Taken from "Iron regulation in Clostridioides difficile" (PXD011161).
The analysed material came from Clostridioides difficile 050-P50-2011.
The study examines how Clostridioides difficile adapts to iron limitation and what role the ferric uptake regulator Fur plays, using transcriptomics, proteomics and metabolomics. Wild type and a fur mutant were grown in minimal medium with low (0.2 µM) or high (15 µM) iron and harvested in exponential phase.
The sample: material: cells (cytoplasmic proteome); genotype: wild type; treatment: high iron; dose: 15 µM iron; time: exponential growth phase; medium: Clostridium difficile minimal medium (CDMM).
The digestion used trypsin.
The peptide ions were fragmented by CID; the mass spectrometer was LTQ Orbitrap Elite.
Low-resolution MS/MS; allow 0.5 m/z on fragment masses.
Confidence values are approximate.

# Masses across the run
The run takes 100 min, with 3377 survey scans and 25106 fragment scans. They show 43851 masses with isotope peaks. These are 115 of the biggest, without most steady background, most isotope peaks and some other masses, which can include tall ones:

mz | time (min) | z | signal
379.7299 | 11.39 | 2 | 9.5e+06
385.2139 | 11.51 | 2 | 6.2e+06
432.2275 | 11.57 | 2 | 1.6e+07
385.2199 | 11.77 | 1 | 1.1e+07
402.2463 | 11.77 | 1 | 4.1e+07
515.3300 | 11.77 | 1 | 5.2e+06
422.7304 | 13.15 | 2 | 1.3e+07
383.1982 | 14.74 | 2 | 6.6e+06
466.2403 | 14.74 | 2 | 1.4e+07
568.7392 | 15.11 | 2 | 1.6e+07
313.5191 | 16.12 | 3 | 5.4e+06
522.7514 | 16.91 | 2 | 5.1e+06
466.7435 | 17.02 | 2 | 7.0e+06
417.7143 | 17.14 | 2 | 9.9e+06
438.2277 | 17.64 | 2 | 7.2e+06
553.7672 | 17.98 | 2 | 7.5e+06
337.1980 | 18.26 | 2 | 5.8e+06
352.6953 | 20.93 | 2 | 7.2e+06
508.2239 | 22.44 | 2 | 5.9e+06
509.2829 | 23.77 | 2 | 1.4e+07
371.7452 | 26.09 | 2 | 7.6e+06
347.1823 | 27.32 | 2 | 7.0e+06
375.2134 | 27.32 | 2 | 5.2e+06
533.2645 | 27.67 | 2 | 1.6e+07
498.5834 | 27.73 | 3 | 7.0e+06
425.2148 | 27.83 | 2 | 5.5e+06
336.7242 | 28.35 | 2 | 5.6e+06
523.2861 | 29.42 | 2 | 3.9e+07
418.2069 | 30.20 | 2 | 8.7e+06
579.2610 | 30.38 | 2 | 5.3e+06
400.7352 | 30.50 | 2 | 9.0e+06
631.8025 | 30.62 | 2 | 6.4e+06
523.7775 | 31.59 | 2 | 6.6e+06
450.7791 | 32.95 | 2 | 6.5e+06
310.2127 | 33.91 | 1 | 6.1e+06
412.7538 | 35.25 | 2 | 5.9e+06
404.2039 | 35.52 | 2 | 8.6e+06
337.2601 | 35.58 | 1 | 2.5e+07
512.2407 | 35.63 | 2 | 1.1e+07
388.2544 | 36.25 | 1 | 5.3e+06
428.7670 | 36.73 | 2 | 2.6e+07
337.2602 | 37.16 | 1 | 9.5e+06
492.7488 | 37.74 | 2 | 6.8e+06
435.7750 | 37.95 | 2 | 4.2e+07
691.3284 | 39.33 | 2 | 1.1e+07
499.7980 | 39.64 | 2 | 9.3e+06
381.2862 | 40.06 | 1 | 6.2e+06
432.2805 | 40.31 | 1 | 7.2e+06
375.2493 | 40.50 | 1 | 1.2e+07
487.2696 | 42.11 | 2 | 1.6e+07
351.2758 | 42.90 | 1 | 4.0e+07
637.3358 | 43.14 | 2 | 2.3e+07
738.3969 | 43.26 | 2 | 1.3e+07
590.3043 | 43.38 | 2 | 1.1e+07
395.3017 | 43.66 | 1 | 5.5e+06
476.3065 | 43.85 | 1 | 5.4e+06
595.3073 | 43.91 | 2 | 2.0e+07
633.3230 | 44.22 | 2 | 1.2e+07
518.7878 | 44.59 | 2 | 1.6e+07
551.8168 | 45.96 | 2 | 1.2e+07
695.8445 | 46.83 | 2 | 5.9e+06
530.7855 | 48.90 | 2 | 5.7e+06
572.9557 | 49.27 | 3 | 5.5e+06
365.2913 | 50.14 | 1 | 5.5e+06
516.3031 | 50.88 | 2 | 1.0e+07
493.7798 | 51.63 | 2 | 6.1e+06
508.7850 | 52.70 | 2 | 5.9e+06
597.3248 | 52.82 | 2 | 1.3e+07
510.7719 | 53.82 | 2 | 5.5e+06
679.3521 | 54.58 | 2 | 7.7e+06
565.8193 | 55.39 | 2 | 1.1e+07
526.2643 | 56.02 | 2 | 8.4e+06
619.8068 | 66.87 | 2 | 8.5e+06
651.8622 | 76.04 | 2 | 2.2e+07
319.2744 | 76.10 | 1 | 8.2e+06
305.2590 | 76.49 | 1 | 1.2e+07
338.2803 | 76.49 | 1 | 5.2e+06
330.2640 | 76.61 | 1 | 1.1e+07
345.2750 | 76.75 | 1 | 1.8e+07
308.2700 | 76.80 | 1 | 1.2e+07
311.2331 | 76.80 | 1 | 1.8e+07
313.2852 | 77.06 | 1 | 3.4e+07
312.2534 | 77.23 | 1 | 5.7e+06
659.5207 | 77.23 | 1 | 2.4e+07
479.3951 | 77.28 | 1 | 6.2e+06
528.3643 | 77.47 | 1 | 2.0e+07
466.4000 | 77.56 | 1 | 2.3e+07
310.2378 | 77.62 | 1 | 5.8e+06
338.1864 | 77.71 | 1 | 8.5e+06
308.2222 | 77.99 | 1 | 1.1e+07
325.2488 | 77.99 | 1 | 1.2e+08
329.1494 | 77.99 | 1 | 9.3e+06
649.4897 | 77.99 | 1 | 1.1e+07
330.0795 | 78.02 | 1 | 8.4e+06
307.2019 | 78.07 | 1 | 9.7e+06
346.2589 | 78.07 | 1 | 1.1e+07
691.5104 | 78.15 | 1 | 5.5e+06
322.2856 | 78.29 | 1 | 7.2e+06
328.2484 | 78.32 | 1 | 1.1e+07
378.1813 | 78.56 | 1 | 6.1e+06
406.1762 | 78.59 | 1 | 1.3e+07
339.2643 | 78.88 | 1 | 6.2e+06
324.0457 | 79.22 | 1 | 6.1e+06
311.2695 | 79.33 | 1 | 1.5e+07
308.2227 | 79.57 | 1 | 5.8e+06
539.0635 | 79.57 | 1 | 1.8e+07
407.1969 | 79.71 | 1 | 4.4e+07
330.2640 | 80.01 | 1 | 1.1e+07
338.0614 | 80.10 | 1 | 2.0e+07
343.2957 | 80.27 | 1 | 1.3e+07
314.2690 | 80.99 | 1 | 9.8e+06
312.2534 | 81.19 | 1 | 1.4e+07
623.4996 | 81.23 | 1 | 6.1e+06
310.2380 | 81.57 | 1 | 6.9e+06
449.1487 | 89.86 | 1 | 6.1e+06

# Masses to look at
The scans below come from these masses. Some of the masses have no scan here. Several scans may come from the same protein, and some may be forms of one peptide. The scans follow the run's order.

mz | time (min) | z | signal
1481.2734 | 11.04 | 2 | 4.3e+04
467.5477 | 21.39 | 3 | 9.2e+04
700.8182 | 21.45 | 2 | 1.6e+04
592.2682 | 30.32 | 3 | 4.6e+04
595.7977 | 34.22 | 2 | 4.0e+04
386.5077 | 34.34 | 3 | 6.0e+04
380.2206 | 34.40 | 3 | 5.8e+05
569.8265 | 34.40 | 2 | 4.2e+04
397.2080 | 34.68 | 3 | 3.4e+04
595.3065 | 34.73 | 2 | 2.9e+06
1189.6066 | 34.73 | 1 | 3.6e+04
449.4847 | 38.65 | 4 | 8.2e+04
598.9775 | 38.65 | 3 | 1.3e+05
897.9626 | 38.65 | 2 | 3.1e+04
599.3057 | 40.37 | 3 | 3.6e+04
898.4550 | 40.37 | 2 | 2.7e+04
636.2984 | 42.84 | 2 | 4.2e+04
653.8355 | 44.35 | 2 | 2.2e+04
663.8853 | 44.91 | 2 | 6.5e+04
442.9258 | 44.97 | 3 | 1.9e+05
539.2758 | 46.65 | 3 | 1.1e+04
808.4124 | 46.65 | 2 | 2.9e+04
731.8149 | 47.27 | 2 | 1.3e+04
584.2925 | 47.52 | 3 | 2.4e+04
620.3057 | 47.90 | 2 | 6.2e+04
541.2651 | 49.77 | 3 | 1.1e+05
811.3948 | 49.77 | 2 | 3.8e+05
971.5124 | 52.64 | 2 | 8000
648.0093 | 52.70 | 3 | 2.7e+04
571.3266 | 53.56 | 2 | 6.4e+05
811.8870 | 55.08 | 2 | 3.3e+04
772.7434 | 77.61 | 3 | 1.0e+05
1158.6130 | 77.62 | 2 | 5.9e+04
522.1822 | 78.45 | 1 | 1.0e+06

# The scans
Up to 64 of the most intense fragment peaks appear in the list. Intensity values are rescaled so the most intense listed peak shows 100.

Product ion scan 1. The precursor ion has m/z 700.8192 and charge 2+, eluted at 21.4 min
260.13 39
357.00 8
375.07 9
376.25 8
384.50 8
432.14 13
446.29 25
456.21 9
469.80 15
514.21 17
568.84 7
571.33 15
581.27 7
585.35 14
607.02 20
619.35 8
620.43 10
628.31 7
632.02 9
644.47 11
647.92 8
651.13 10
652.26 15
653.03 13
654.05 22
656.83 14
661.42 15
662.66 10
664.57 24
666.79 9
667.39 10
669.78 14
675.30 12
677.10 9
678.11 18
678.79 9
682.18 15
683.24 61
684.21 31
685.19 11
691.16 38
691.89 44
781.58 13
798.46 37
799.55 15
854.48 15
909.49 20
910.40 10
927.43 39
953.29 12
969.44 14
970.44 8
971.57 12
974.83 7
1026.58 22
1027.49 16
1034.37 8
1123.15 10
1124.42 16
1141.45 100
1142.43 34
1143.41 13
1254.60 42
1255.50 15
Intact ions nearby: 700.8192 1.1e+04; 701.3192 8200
Ions assigned: y_4 432.14, y_6 661.42, y_7 798.46, y_8 927.43, y_11^2 607.02, b_8 854.48, b_9 969.44, b_12 1254.60, y_8-18 909.49, b_5-18 456.21, b_6-18 585.35, a_5 446.29, b_3 or y_2 260.13, b_4 or y_3 375.07, y_10^2 or b_11^2 571.33, y_9 or b_10 1026.58, b_11-17 or y_10-17 1124.42, y_10 or b_11 1141.45, precursor-18^2 691.89, y_7 iso1 799.55, y_8-18 iso1 910.40, b_9 iso1 970.44, b_12 iso1 1255.50
Putative peptide: STADVEHNDGDIK
How sure: secure, 99%

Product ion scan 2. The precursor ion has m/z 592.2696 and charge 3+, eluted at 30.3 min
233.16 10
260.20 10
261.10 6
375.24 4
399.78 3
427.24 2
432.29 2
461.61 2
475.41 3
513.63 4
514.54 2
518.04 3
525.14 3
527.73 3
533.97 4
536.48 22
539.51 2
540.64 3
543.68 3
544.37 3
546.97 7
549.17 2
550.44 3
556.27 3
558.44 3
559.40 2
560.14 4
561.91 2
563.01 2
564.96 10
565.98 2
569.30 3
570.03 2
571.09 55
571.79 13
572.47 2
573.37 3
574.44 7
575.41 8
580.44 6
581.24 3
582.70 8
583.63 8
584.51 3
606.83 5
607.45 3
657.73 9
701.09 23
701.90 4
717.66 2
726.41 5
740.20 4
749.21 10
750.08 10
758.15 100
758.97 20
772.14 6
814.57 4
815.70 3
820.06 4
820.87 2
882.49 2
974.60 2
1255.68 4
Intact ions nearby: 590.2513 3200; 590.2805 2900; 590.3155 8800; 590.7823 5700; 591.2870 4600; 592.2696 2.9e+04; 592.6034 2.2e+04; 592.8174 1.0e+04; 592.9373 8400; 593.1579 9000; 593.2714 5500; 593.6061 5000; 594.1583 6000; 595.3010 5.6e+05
Ions assigned: y_2 260.20, y_4 432.29, y_9^2 513.63, y_10^2 571.09, y_11^2 606.83, y_12^2 657.73, b_7 749.21, b_14-17^2 750.08, a_2 233.16, y_13^2 or b_13^2 701.09, y_14^2 or b_14^2 758.15
Putative peptide: M[Oxidation]INSTADVEHNDGDIK
How sure: secure, 99%

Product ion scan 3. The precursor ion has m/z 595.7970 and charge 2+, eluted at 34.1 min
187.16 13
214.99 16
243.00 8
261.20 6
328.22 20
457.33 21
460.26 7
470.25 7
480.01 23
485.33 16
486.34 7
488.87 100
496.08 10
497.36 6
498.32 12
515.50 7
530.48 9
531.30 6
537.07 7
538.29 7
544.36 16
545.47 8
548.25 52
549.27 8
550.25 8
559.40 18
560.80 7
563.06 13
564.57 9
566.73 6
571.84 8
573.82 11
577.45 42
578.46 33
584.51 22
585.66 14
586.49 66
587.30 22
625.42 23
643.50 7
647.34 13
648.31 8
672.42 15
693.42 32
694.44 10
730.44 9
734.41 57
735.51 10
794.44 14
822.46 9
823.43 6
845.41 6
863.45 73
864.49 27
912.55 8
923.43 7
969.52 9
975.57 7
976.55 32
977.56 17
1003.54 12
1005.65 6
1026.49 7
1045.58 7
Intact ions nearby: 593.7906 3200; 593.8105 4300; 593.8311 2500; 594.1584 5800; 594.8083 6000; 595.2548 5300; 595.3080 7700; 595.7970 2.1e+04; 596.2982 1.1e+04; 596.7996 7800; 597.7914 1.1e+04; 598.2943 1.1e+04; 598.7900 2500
Ions assigned: y_2 261.20, y_5 548.25, y_6 647.34, y_7 734.41, y_8 863.45, y_9 976.55, y_9^2 488.87, y_10^2 538.29, b_2 214.99, b_3 328.22, b_4 457.33, b_5 544.36, b_6 643.50, y_8-18 845.41, b_6-18 625.42, b_9-18 912.55, b_10-18 1026.49, a_2 187.16, a_7 730.44, precursor-18^2 586.49, b_5 iso1 545.47, y_5 iso1 549.27, y_7 iso1 735.51, y_8 iso1 864.49, y_9 iso1 977.56
Putative peptide: DVIESVN[Deamidated]TANK
How sure: favoured, 75%
Runners-up: DVIESVNTAN[Deamidated]K (outside chance, 20%)
The peaks do not settle the modification site.

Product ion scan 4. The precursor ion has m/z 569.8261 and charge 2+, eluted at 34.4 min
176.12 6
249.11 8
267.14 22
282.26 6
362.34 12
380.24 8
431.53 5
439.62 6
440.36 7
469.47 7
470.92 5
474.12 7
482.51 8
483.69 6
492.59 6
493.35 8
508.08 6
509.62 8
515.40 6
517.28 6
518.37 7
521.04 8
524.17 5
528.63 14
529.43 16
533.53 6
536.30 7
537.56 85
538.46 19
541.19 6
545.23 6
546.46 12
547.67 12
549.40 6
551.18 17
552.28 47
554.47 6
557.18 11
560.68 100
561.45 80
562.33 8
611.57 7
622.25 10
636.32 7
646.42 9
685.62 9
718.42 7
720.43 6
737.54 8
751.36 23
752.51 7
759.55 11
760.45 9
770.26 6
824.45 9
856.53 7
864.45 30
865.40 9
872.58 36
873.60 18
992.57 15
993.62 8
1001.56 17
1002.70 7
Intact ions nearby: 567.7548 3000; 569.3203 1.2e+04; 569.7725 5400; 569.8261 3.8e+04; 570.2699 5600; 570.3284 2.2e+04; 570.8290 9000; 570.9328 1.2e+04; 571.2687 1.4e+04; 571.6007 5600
Ions assigned: y_4 517.28, y_5 646.42, y_6 759.55, y_7 872.58, y_8 1001.56, b_2 267.14, b_3 380.24, b_4 493.35, b_5 622.25, b_6 751.36, b_7 864.45, b_8 992.57, b_2-18 249.11, b_3-18 362.34, precursor-18^2 560.68, b_6 iso1 752.51, b_7 iso1 865.40, y_7 iso1 873.60, b_8 iso1 993.62, y_8 iso1 1002.70
Putative peptide: HEILEEIKK
How sure: secure, 99%

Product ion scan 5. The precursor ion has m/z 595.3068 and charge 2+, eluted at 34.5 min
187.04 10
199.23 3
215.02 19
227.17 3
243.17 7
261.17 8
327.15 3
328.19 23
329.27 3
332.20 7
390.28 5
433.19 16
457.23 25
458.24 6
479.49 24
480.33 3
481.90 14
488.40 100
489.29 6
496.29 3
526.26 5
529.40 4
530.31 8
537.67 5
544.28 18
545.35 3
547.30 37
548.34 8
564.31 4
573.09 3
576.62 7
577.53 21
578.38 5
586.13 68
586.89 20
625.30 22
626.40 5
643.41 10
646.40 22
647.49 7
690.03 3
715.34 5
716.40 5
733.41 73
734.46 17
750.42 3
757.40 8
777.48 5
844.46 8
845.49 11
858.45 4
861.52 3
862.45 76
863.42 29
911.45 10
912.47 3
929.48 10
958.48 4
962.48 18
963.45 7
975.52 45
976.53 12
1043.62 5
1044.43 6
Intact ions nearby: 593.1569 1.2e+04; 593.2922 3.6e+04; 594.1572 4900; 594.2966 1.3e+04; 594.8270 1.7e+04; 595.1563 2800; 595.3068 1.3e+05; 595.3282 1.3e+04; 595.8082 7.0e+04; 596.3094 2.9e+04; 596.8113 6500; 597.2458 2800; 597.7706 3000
Ions assigned: y_2 261.17, y_3 332.20, y_4 433.19, y_5 547.30, y_6 646.40, y_7 733.41, y_8 862.45, y_9 975.52, y_9^2 488.40, b_2 215.02, b_3 328.19, b_4 457.23, b_5 544.28, b_6 643.41, b_7 757.40, b_8 858.45, b_9 929.48, b_10 1043.62, y_2-18 243.17, y_5-17 530.31, y_7-18 715.34, y_7-17 716.40, y_8-18 844.46, y_8-17 845.49, y_9-17 958.48, y_9-18^2 479.49, b_5-18 526.26, b_6-18 625.30, b_9-18 911.45, a_2 187.04, precursor-18^2 586.13, b_4 iso1 458.24, b_5 iso1 545.35, y_5 iso1 548.34, b_6-18 iso1 626.40, y_6 iso1 647.49, y_7 iso1 734.46, y_8 iso1 863.42, y_9 iso1 976.53
Putative peptide: DVIESVNTANK
How sure: secure, 99%

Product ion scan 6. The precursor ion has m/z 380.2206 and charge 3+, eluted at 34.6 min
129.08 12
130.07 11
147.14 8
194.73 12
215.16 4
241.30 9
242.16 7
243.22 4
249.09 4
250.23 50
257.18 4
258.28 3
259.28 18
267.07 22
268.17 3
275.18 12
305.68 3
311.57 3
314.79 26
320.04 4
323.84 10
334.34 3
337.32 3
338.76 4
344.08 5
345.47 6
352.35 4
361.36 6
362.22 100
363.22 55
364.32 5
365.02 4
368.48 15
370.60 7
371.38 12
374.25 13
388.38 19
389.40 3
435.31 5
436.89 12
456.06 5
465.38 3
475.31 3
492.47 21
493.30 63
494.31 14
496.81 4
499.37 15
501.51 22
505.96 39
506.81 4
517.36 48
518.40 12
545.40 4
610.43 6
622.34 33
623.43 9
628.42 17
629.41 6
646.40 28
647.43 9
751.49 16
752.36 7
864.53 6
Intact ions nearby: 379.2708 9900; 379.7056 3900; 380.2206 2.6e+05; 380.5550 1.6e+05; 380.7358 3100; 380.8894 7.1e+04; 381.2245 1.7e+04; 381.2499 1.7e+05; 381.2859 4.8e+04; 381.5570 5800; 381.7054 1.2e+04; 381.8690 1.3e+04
Same neutral mass as scan 4, in a different charge state and at about the same time. The peaks in common include that scan's b_2, b_4, b_5, b_6, b_7, y_4 and y_5.
Ions assigned: y_1 147.14, y_2 275.18, y_3 388.38, y_3^2 194.73, y_4 517.36, y_4^2 259.28, y_5 646.40, y_5^2 323.84, y_7^2 436.89, y_8^2 501.51, b_2 267.07, b_4 493.30, b_5 622.34, b_6 751.49, b_7 864.53, b_8^2 496.81, y_1-18 129.08, y_2-18 257.18, y_4-18 499.37, y_4-18^2 250.23, y_5-18 628.42, y_5-18^2 314.79, y_8-18^2 492.47, b_2-18 249.09, b_3-18 362.22, b_4-18 475.31, y_6-18^2 or y_3-17 371.38, precursor-18^3 374.25, y_3 iso1 389.40, b_4 iso1 494.31, y_4 iso1 518.40, b_5 iso1 623.43, y_5 iso1 647.43, b_6 iso1 752.36
Putative peptide: HEILEEIKK
How sure: secure, 99%

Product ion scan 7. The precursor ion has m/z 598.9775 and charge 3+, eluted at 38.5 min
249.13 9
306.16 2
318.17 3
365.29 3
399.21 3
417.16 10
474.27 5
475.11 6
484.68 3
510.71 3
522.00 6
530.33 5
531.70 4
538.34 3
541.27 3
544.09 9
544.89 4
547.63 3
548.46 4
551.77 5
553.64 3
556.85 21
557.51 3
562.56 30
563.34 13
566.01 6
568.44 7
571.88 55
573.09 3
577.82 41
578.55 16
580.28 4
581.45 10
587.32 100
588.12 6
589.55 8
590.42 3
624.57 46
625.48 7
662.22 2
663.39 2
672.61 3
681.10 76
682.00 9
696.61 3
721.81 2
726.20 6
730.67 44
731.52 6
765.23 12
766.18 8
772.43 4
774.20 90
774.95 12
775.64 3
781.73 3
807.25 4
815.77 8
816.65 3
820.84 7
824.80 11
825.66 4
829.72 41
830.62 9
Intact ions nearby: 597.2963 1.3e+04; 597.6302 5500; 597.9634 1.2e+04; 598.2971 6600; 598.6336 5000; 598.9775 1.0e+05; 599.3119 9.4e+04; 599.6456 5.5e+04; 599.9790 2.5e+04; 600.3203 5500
Ions assigned: y_11^2 624.57, y_12^2 681.10, y_13^2 730.67, y_14^2 774.20, b_2 249.13, b_4-18 or y_7^2 417.16, y_15^2 or b_15^2 824.80
Putative peptide: M[Oxidation]TSVIGQDNHHVLLSK
How sure: secure, 99%

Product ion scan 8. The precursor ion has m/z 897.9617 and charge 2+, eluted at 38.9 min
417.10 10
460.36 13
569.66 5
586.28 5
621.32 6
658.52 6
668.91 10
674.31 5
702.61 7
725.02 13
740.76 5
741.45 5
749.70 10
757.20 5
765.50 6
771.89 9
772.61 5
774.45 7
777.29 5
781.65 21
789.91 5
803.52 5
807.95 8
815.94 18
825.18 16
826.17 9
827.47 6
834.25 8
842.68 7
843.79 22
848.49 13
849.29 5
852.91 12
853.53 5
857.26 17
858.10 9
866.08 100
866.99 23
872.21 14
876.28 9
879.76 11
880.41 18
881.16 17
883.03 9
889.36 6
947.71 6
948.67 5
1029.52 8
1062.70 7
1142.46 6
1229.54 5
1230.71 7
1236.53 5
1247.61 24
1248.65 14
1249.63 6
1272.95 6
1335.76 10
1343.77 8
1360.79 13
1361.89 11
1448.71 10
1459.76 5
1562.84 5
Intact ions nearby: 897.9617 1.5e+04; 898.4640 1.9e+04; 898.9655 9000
Ions assigned: y_4 460.36, y_8 947.71, y_9 1062.70, y_11 1247.61, y_12 1360.79, y_13 1459.76, b_8 848.49, b_11 1236.53, b_12 1335.76, b_13 1448.71, b_13^2 725.02, b_14^2 781.65, y_11-17 1230.71, y_12-17 1343.77, b_4-18 417.10, y_11 iso1 1248.65, y_12 iso1 1361.89
Putative peptide: M[Oxidation]TSVIGQDNHHVLLSK
How sure: secure, 99%

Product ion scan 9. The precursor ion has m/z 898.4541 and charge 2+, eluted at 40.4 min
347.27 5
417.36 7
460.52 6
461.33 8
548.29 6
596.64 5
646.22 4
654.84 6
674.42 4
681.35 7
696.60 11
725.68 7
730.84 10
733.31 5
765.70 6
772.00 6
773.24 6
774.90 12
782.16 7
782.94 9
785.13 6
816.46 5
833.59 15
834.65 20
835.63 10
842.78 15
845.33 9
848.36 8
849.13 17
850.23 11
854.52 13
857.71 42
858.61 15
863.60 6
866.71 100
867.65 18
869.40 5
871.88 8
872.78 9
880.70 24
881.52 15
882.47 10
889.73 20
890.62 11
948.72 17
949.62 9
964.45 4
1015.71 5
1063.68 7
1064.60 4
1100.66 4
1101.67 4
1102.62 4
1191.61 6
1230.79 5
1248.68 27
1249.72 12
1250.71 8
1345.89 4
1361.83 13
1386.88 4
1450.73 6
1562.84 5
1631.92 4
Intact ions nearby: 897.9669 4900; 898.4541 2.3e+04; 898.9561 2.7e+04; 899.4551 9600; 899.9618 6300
Ions assigned: y_3 347.27, y_4 460.52, y_6 696.60, y_7 833.59, y_8 948.72, y_9 1063.68, y_10 1191.61, y_10^2 596.64, y_11 1248.68, y_12 1361.83, y_13^2 730.84, b_5 548.29, b_7 733.31, b_8 848.36, b_10 1100.66, b_14 1562.84, y_11-18 1230.79, b_4-18 417.36, precursor-18^2 889.73, y_8 iso1 949.62, y_9 iso1 1064.60, y_11 iso1 1249.72
Putative peptide: M[Oxidation]TSVIGQDN[Deamidated]HHVLLSK
How sure: secure, 98%

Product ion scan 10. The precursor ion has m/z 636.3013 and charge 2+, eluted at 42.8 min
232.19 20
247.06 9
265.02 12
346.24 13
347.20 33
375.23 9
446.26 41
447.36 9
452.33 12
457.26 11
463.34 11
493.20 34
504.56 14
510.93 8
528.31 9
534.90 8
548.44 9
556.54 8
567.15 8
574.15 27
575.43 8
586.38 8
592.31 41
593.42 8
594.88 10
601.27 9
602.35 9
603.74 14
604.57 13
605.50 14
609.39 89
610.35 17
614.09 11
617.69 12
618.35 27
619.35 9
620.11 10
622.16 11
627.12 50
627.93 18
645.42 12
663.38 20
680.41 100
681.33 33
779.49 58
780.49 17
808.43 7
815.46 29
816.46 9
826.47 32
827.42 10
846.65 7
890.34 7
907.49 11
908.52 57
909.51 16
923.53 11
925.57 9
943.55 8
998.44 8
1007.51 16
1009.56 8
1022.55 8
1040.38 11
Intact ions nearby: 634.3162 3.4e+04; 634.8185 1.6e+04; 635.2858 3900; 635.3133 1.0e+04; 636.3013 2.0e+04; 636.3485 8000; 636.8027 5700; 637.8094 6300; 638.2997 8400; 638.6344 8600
Ions assigned: y_2 232.19, y_3 347.20, y_4 446.26, y_5 609.39, y_6 680.41, y_7 779.49, y_8 908.52, y_9 1007.51, y_9^2 504.56, b_2 265.02, b_4 493.20, b_5 592.31, b_6 663.38, b_7 826.47, b_8 925.57, b_9 1040.38, b_2-18 247.06, b_3-18 346.24, b_6-18 645.42, b_7-18 808.43, b_8-18 907.49, b_9-18 1022.55, precursor-18^2 627.12, y_4 iso1 447.36, b_5 iso1 593.42, y_5 iso1 610.35, y_6 iso1 681.33, y_7 iso1 780.49, b_7 iso1 827.42, y_8 iso1 909.51
Putative peptide: M[Dioxidation]TVEVAYVDGR
How sure: probable, 85%
Runners-up: anything else (outside chance, 15%)

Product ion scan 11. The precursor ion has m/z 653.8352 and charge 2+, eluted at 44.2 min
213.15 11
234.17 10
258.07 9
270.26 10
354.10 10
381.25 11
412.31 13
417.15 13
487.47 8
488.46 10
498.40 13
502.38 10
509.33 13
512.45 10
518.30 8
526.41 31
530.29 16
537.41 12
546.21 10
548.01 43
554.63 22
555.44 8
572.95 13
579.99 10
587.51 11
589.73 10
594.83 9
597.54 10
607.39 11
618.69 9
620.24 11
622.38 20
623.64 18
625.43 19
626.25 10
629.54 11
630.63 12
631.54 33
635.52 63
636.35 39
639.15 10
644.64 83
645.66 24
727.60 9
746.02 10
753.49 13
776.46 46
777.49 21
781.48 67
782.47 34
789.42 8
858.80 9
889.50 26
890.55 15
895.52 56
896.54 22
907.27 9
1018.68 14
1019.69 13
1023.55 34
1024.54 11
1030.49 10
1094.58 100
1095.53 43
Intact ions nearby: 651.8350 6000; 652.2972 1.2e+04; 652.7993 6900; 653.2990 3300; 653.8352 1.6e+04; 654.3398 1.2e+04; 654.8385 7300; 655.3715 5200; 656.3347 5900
Ions assigned: y_2 234.17, y_5 537.41, y_7 781.48, y_8 895.52, y_9 1023.55, y_9^2 512.45, y_10 1094.58, y_10^2 548.01, y_11^2 597.54, b_2 213.15, b_4 412.31, b_5 526.41, b_5-17 509.33, b_7-17 753.49, a_5 498.40, precursor-18^2 644.64, y_7 iso1 782.47, y_8 iso1 896.54, y_9 iso1 1024.54, y_10 iso1 1095.53
Putative peptide: IVAQNPFTSDSK
How sure: secure, 99%

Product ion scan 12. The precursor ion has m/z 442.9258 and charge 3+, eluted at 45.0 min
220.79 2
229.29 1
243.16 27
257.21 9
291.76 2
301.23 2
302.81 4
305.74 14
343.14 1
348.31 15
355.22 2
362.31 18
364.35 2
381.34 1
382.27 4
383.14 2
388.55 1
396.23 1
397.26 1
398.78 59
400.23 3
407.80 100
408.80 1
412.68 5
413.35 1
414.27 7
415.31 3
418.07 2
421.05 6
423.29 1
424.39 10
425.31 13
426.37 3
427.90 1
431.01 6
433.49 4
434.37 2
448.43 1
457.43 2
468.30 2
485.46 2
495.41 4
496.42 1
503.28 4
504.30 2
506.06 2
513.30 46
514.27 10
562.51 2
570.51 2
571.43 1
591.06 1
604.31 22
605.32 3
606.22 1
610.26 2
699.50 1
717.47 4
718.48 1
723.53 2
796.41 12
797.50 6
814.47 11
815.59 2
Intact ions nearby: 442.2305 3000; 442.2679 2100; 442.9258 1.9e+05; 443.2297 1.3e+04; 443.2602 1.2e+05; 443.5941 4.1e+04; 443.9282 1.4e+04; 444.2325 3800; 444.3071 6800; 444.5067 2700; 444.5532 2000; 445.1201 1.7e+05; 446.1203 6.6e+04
Ions assigned: y_4 503.28, y_5 604.31, y_5^2 302.81, y_6 717.47, y_7 814.47, y_7^2 407.80, b_3 301.23, b_4 414.27, b_5 513.30, b_5^2 257.21, b_6 610.26, b_6^2 305.74, b_7 723.53, b_7^2 362.31, b_8^2 412.68, y_2-17 243.16, y_7-18 796.41, y_7-18^2 398.78, b_5 iso1 514.27, y_5 iso1 605.32, y_6 iso1 718.48, y_7-18 iso1 797.50, y_7 iso1 815.59
Putative peptide: GKDIVPLTENIK
How sure: secure, 99%

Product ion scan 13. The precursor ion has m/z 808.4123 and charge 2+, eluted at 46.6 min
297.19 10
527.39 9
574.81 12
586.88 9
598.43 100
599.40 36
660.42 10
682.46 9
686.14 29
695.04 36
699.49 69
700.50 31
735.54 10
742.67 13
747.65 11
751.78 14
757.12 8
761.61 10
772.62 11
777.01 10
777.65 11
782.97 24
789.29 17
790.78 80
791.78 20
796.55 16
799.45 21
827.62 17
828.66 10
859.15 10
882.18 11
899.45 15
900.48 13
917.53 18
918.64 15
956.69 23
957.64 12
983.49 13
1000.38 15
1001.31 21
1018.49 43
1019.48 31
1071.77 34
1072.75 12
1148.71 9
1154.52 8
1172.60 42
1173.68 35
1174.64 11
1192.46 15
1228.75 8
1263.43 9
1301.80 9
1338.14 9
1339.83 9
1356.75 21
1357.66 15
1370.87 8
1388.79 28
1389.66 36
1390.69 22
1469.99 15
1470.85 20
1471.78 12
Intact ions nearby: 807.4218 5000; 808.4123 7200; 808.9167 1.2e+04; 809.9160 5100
Ions assigned: y_5 598.43, y_6 699.49, y_7 827.62, y_8 956.69, y_9 1071.77, y_10 1172.60, y_10^2 586.88, y_11 1301.80, y_12 1388.79, y_12^2 695.04, y_13^2 751.78, b_6 660.42, b_7 789.29, b_8 917.53, b_9 1018.49, b_11 1228.75, b_12 1356.75, b_13 1469.99, y_6-17 682.46, b_3-18 297.19, b_5-18 527.39, b_8-18 899.45, b_9-18 1000.38, b_12-17 1339.83, precursor-18^2 799.45, y_5 iso1 599.40, y_6 iso1 700.50, y_7 iso1 828.66, y_8 iso1 957.64, b_9 iso1 1019.48, y_9 iso1 1072.75, y_10 iso1 1173.68, b_12 iso1 1357.66
Putative peptide: NLSETDEQTPLQIK
How sure: secure, 99%

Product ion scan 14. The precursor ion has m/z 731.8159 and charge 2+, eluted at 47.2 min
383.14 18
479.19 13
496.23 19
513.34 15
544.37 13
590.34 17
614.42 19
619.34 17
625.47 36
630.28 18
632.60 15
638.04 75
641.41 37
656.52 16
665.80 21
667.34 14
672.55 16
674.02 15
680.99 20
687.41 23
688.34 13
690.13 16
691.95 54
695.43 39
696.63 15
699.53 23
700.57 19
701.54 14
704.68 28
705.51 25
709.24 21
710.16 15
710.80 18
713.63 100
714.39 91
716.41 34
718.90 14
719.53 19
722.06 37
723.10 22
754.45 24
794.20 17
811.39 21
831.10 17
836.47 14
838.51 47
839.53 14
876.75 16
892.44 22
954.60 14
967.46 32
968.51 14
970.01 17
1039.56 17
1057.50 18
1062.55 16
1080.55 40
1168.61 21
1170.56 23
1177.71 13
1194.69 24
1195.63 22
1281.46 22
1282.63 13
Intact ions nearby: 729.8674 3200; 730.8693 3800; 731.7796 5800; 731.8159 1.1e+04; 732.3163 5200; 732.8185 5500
Ions assigned: y_3 383.14, y_4 496.23, y_5 625.47, y_6 754.45, y_9 1057.50, b_6 709.24, b_7 838.51, b_8 967.46, b_9 1080.55, b_10 1194.69, y_9-18 1039.56, b_9-18 1062.55, b_7 iso1 839.53, b_8 iso1 968.51, b_10 iso1 1195.63
Putative peptide: YIESSEEEINSY
How sure: uncertain, 50%
Runners-up: YIESSEEELNSY (uncertain, 50%)
I/L variants: identical fragment masses.

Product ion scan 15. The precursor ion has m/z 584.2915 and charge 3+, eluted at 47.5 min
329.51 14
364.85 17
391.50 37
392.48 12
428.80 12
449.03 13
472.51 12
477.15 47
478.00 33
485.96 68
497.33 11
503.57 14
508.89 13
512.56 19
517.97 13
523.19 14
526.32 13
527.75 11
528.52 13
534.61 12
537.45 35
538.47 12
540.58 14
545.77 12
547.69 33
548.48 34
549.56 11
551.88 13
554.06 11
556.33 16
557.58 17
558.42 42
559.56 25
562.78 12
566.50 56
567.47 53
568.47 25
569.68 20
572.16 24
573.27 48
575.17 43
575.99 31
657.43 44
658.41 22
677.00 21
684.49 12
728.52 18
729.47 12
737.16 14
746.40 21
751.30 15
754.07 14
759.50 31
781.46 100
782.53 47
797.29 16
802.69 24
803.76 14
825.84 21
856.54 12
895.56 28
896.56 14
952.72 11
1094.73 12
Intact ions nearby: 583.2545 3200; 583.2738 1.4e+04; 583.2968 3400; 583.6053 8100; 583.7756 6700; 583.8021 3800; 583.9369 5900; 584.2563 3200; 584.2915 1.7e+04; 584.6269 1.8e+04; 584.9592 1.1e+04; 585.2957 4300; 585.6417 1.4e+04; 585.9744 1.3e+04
Against scan 11, this peptide measures about 444.20 Da heavier. The peaks in common include that scan's y_5, y_7, y_8, y_9^2, y_10 and y_10^2. Moved by the same mass: scan 11's b_2 to 657.43 (b_6 here), b_4 to 856.54 (b_8 here).
Ions assigned: y_5 537.45, y_6 684.49, y_7 781.46, y_7^2 391.50, y_8 895.56, y_9^2 512.56, y_10 1094.73, y_10^2 547.69, b_5 558.42, b_6 657.43, b_6^2 329.51, b_7 728.52, b_7^2 364.85, b_8 856.54, b_8^2 428.80, b_9^2 485.96, b_10^2 534.61, b_14^2 759.50, y_5 iso1 538.47, y_7 iso1 782.53, y_8 iso1 896.56
Putative peptide: KN[Deamidated]SNIVAQNPFTSDSK
How sure: uncertain, 55%
Runners-up: KNSN[Deamidated]IVAQNPFTSDSK (uncertain, 40%)
The peaks do not settle the modification site.

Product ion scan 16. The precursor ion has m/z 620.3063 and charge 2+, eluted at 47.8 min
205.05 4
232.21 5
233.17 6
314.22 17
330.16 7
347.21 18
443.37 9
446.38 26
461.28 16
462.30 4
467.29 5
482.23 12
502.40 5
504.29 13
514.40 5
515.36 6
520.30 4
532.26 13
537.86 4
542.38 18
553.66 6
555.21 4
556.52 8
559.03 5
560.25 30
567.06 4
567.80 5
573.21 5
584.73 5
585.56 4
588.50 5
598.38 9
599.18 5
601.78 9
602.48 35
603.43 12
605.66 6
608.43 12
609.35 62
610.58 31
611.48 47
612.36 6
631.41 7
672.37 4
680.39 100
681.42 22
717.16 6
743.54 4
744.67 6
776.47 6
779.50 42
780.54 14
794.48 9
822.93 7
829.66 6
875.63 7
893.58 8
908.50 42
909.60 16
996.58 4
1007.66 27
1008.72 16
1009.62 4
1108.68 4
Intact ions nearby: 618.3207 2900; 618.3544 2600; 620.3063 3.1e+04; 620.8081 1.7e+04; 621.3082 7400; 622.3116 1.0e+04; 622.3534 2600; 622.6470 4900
Relative to scan 10, the neutral mass is about 31.99 Da lighter. Recurring here: scan 10's y_3, y_4, y_5, y_6, y_7, y_8, y_9 and y_9^2. Moved by the same mass: that scan's b_2 to 233.17, b_4 to 461.28, b_5 to 560.25, b_6 to 631.41, b_7 to 794.48.
Ions assigned: y_2 232.21, y_3 347.21, y_4 446.38, y_5 609.35, y_6 680.39, y_7 779.50, y_8 908.50, y_9 1007.66, y_9^2 504.29, y_10 1108.68, b_2 233.17, b_4 461.28, b_5 560.25, b_6 631.41, b_7 794.48, b_8 893.58, y_3-17 330.16, b_3-18 314.22, b_4-18 443.37, b_5-18 542.38, b_7-18 776.47, b_8-18 875.63, precursor-18^2 611.48, b_4 iso1 462.30, y_6 iso1 681.42, y_7 iso1 780.54, y_8 iso1 909.60, y_9 iso1 1008.72
Putative peptide: MTVEVAYVDGR
How sure: secure, 99%

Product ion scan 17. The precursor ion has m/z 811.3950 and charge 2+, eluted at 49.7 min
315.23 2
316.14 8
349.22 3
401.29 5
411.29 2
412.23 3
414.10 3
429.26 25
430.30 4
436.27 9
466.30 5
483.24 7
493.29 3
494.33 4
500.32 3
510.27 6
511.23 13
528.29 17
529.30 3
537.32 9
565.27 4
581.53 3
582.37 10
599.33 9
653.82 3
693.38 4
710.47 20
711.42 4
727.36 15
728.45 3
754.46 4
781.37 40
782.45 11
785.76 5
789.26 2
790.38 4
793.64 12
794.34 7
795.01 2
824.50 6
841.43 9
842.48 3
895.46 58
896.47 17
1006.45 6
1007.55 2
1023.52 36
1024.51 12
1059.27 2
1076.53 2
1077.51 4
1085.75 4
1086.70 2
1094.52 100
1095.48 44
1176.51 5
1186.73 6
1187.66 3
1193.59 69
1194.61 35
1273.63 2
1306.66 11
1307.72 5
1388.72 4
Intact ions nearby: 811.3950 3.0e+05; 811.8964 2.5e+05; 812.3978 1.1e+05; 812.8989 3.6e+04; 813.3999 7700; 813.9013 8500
Compared with scan 11, this peptide measures about 315.12 Da heavier. The peaks in common include scan 11's y_5, y_7, y_8, y_9 and y_10. Shifted by that mass: scan 11's b_2 to 528.29 (b_5 here), b_4 to 727.36 (b_7 here), b_5 to 841.43 (b_8 here).
Ions assigned: y_3 349.22, y_4 436.27, y_5 537.32, y_7 781.37, y_8 895.46, y_9 1023.52, y_10 1094.52, y_11 1193.59, y_12 1306.66, y_12^2 653.82, y_14^2 754.46, b_3 316.14, b_4 429.26, b_5 528.29, b_6 599.33, b_7 727.36, b_8 841.43, b_11 1186.73, b_12 1273.63, b_13 1388.72, y_9-17 1006.45, y_10-18 1076.53, y_10-17 1077.51, y_11-17 1176.51, b_4-18 411.29, b_4-17 412.23, b_5-18 510.27, b_5-17 511.23, b_6-17 582.37, b_8-17 824.50, a_4 401.29, a_5 500.32, b_4 iso1 430.30, b_5 iso1 529.30, b_7 iso1 728.45, y_7 iso1 782.45, b_8 iso1 842.48, y_8 iso1 896.47, y_9-17 iso1 1007.55, y_9 iso1 1024.51, y_10 iso1 1095.48, b_11 iso1 1187.66, y_11 iso1 1194.61, y_12 iso1 1307.72
Putative peptide: NSNIVAQNPFTSDSK
How sure: secure, 99%

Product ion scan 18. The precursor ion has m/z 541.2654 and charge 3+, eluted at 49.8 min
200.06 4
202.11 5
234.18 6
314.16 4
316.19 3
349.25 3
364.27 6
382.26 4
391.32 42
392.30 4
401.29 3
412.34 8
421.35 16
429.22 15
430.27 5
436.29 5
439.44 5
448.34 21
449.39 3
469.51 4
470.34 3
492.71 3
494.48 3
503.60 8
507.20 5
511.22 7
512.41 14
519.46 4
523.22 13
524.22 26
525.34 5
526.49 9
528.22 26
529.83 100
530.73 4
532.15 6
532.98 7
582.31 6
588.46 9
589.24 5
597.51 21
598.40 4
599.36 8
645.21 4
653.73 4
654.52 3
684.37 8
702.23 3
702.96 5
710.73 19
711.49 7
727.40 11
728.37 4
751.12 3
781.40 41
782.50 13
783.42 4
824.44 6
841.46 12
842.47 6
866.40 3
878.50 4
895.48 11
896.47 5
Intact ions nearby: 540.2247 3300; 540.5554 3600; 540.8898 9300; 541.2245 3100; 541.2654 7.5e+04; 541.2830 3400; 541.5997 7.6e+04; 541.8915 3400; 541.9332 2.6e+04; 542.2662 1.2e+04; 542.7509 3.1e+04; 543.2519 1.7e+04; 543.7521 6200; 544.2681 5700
The same neutral mass as scan 17, in a different charge state and at about the same time. Shared peaks include scan 17's b_5, b_6, b_7, b_8, y_3, y_4, y_7 and y_8.
Ions assigned: y_2 234.18, y_3 349.25, y_4 436.29, y_6 684.37, y_7 781.40, y_7^2 391.32, y_8 895.48, y_8^2 448.34, y_9^2 512.41, y_11^2 597.51, y_13^2 710.73, b_2 202.11, b_3 316.19, b_4 429.22, b_5 528.22, b_6 599.36, b_7 727.40, b_8 841.46, b_8^2 421.35, y_11-18^2 588.46, b_6-17 582.31, b_4 iso1 430.27, b_7 iso1 728.37, y_7 iso1 782.50, b_8 iso1 842.47, y_8 iso1 896.47
Putative peptide: NSNIVAQNPFTSDSK
How sure: secure, 99%

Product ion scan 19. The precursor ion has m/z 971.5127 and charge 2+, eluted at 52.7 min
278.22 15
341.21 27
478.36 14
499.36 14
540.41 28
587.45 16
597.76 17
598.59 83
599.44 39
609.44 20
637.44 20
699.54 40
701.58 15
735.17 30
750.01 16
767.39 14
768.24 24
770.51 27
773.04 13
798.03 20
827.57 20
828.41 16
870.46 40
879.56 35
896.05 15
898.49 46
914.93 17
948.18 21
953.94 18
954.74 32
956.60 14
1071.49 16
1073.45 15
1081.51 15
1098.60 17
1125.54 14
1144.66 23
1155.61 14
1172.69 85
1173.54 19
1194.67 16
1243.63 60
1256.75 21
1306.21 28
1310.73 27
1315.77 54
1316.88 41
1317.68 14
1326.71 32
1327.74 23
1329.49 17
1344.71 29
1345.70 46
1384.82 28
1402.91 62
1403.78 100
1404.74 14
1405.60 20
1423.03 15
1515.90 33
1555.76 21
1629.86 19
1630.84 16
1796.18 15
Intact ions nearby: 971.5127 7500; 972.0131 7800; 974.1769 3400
Compared with scan 13, this peptide measures about 326.20 Da heavier. The peaks in common include scan 13's y_5, y_6, y_7, y_8 and y_10. Shifted by that mass: that scan's b_8 to 1243.63 (b_11 here), b_9 to 1344.71 (b_12 here).
Ions assigned: y_5 598.59, y_6 699.54, y_7 827.57, y_8 956.60, y_10 1172.69, y_11 1315.77, y_12 1402.91, y_13 1515.90, y_14 1629.86, y_15^2 879.56, b_5 540.41, b_7 770.51, b_11 1243.63, b_12 1344.71, y_10-17 1155.61, y_12-18 1384.82, b_6-18 609.44, b_10-17 1098.60, b_12-18 1326.71, y_5 iso1 599.44, y_10 iso1 1173.54, y_11 iso1 1316.88, b_12-18 iso1 1327.74, y_14 iso1 1630.84
Putative peptide: IAQNLSE[Methyl]TDEQTPLQIK
How sure: probable, 90%

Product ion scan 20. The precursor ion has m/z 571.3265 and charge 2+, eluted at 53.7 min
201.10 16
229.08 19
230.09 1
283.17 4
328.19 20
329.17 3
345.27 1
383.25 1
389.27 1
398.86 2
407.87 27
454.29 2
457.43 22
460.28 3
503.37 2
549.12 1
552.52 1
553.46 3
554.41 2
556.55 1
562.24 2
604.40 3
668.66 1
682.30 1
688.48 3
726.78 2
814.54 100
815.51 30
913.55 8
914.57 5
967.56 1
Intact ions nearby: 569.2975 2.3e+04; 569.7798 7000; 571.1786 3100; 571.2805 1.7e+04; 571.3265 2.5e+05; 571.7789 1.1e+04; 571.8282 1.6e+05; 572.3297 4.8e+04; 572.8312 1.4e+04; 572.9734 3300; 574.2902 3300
Against scan 12, the neutral mass is about 185.12 Da lighter. Recurring here: scan 12's y_5, y_7 and y_7^2. Moved by the same mass: scan 12's b_4 to 229.08 (b_2 here), b_5 to 328.19 (b_3 here).
Ions assigned: y_5 604.40, y_7 814.54, y_7^2 407.87, y_8 913.55, y_8^2 457.43, b_2 229.08, b_3 328.19, a_2 201.10, precursor-18^2 562.24, y_7 iso1 815.51, y_8 iso1 914.57
Putative peptide: DIVPLTENIK
How sure: probable, 90%

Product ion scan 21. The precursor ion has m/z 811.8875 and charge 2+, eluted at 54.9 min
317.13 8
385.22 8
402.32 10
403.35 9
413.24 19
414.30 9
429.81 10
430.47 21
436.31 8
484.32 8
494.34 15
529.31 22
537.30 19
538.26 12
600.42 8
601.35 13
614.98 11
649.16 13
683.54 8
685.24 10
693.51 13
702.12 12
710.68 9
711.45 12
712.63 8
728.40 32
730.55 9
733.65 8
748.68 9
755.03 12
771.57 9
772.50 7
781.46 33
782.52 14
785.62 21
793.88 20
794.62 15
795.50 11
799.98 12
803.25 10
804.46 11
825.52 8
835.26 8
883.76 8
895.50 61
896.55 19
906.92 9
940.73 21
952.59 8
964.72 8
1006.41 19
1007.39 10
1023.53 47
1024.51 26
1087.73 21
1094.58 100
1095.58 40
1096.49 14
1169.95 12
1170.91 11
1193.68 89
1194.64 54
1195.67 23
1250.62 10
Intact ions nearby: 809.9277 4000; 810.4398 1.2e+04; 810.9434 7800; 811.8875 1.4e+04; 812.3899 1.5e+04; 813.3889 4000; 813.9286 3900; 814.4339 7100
Relative to scan 17, the neutral mass is about 0.99 Da heavier. Recurring here: that scan's y_4, y_5, y_7, y_8, y_9, y_10 and y_11.
Ions assigned: y_4 436.31, y_5 537.30, y_7 781.46, y_8 895.50, y_9 1023.53, y_10 1094.58, y_11 1193.68, y_14^2 755.03, b_3 317.13, b_5 529.31, b_6 600.42, b_7 728.40, b_4-17 413.24, b_8-17 825.52, a_4 402.32, y_13^2 or b_7-17 711.45, y_7 iso1 782.52, y_8 iso1 896.55, y_9 iso1 1024.51, y_10 iso1 1095.58, y_11 iso1 1194.64
Putative peptide: NSN[Deamidated]IVAQNPFTSDSK
How sure: uncertain, 55%
Runners-up: N[Deamidated]SNIVAQNPFTSDSK (uncertain, 40%)
The peaks do not settle the modification site.

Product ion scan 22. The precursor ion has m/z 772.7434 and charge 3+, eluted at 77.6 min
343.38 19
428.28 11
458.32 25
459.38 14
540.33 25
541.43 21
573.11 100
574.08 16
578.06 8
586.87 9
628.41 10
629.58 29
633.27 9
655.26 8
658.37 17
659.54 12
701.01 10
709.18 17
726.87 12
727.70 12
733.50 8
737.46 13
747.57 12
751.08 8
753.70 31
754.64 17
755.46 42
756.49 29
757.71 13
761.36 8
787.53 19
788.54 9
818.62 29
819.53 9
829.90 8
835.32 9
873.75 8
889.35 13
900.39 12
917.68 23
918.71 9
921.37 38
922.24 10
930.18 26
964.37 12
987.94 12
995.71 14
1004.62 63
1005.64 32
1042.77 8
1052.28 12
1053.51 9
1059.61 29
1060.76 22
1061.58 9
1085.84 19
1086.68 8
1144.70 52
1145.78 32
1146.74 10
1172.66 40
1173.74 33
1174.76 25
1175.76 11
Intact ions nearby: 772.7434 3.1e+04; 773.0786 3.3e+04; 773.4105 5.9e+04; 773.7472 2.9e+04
Ions assigned: y_3 343.38, y_4 458.32, y_6 658.37, y_7 787.53, y_10 1144.70, y_10^2 573.11, y_11^2 629.58, y_18^2 995.71, y_19^2 1052.28, b_5 540.33, b_10 1059.61, b_11 1172.66, b_11^2 586.87, b_13^2 709.18, b_15^2 829.90, b_16^2 873.75, b_20^2 1085.84, b_17-18^2 921.37, y_16^2 or b_8 889.35, y_7 iso1 788.54, b_10 iso1 1060.76, y_10 iso1 1145.78, b_11 iso1 1173.74
Putative peptide: NVLNVDM[Oxidation]SGILPFLESIDPVK
How sure: secure, 99%

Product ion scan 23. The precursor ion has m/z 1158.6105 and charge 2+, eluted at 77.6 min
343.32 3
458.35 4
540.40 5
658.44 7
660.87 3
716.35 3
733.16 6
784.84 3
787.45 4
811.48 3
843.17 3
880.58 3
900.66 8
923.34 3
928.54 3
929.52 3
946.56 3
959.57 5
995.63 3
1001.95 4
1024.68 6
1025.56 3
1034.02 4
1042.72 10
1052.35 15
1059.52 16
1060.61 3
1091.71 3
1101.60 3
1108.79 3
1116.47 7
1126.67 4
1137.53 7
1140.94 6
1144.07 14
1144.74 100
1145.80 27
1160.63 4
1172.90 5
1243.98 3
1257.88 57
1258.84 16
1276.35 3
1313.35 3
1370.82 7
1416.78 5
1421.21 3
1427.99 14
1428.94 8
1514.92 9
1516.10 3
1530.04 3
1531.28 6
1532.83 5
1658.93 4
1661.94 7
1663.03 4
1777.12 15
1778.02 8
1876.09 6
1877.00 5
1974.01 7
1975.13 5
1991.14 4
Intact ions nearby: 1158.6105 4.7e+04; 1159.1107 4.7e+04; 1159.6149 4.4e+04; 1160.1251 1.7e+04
The same neutral mass as scan 22, in a different charge state and at about the same time. Shared peaks include that scan's b_10, y_3, y_4, y_6, y_7, y_10, y_18^2 and y_19^2.
Ions assigned: y_3 343.32, y_4 458.35, y_6 658.44, y_7 787.45, y_8 900.66, y_10 1144.74, y_11 1257.88, y_12 1370.82, y_13 1427.99, y_14 1514.92, y_15 1661.94, y_16 1777.12, y_17 1876.09, y_18^2 995.63, y_19^2 1052.35, y_20^2 1101.60, b_5 540.40, b_9 946.56, b_10 1059.52, b_13 1416.78, b_14 1530.04, b_15 1658.93, b_18 1974.01, y_10-18 1126.67, b_9-18 928.54, b_9-17 929.52, b_10-17 1042.72, b_10 iso1 1060.61, y_10 iso1 1145.80, y_11 iso1 1258.84, y_13 iso1 1428.94, y_14 iso1 1516.10, y_15 iso1 1663.03, y_16 iso1 1778.02, y_17 iso1 1877.00, b_18 iso1 1975.13
Putative peptide: NVLNVDM[Oxidation]SGILPFLESIDPVK
How sure: secure, 99%

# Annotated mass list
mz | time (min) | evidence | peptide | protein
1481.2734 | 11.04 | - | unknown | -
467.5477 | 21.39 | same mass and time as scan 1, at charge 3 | STADVEHNDGDIK | P-type Ca(2+) transporter (A0A069A961)
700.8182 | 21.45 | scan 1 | STADVEHNDGDIK | P-type Ca(2+) transporter (A0A069A961)
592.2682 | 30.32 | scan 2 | M[Oxidation]INSTADVEHNDGDIK | P-type Ca(2+) transporter (A0A069A961)
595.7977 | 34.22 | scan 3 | DVIESVN[Deamidated]TANK (site uncertain) | P-type Ca(2+) transporter (A0A069A961)
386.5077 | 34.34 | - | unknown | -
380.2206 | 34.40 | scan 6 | HEILEEIKK | P-type Ca(2+) transporter (A0A069A961)
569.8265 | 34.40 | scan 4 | HEILEEIKK | P-type Ca(2+) transporter (A0A069A961)
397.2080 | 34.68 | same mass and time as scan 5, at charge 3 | DVIESVNTANK | P-type Ca(2+) transporter (A0A069A961)
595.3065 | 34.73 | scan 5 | DVIESVNTANK | P-type Ca(2+) transporter (A0A069A961)
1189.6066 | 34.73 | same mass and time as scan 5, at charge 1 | DVIESVNTANK | P-type Ca(2+) transporter (A0A069A961)
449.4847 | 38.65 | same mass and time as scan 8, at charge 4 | M[Oxidation]TSVIGQDNHHVLLSK | P-type Ca(2+) transporter (A0A069A961)
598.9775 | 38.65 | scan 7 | M[Oxidation]TSVIGQDNHHVLLSK | P-type Ca(2+) transporter (A0A069A961)
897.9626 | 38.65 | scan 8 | M[Oxidation]TSVIGQDNHHVLLSK | P-type Ca(2+) transporter (A0A069A961)
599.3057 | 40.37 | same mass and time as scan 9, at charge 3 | M[Oxidation]TSVIGQDN[Deamidated]HHVLLSK | P-type Ca(2+) transporter (A0A069A961)
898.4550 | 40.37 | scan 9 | M[Oxidation]TSVIGQDN[Deamidated]HHVLLSK | P-type Ca(2+) transporter (A0A069A961)
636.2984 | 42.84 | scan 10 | M[Dioxidation]TVEVAYVDGR | P-type Ca(2+) transporter (A0A069A961)
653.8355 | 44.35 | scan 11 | IVAQNPFTSDSK | P-type Ca(2+) transporter (A0A069A961)
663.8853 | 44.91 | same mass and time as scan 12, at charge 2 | GKDIVPLTENIK | P-type Ca(2+) transporter (A0A069A961)
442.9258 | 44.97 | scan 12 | GKDIVPLTENIK | P-type Ca(2+) transporter (A0A069A961)
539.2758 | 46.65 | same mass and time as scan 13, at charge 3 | NLSETDEQTPLQIK | P-type Ca(2+) transporter (A0A069A961)
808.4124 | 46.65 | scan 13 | NLSETDEQTPLQIK | P-type Ca(2+) transporter (A0A069A961)
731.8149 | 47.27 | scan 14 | YIESSEEEINSY (I or L uncertain) | P-type Ca(2+) transporter (A0A069A961)
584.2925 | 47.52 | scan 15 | KN[Deamidated]SNIVAQNPFTSDSK (site uncertain) | P-type Ca(2+) transporter (A0A069A961)
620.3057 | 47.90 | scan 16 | MTVEVAYVDGR | P-type Ca(2+) transporter (A0A069A961)
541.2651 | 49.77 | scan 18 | NSNIVAQNPFTSDSK | P-type Ca(2+) transporter (A0A069A961)
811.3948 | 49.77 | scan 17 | NSNIVAQNPFTSDSK | P-type Ca(2+) transporter (A0A069A961)
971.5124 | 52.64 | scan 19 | IAQNLSE[Methyl]TDEQTPLQIK | P-type Ca(2+) transporter (A0A069A961)
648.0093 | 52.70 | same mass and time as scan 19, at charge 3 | IAQNLSE[Methyl]TDEQTPLQIK | P-type Ca(2+) transporter (A0A069A961)
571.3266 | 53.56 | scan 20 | DIVPLTENIK | P-type Ca(2+) transporter (A0A069A961)
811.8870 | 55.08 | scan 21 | NSN[Deamidated]IVAQNPFTSDSK (site uncertain) | P-type Ca(2+) transporter (A0A069A961)
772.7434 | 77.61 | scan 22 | NVLNVDM[Oxidation]SGILPFLESIDPVK | P-type Ca(2+) transporter (A0A069A961)
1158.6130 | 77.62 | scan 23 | NVLNVDM[Oxidation]SGILPFLESIDPVK | P-type Ca(2+) transporter (A0A069A961)
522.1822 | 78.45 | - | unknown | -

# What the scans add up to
- Scans 1, 2, 3, 4, 5, 6, 7, 8, 9, 10, 11, 12, 13, 14, 15, 16, 17, 18, 19, 20, 21, 22 and 23: 15 peptides of P-type Ca(2+) transporter (BN1095_260025, A0A069A961). These scans cover residues 243-259, 290-310, 378-400, 406-421, 445-460, 462-477, 493-513 and 569-579 of its 923 residues.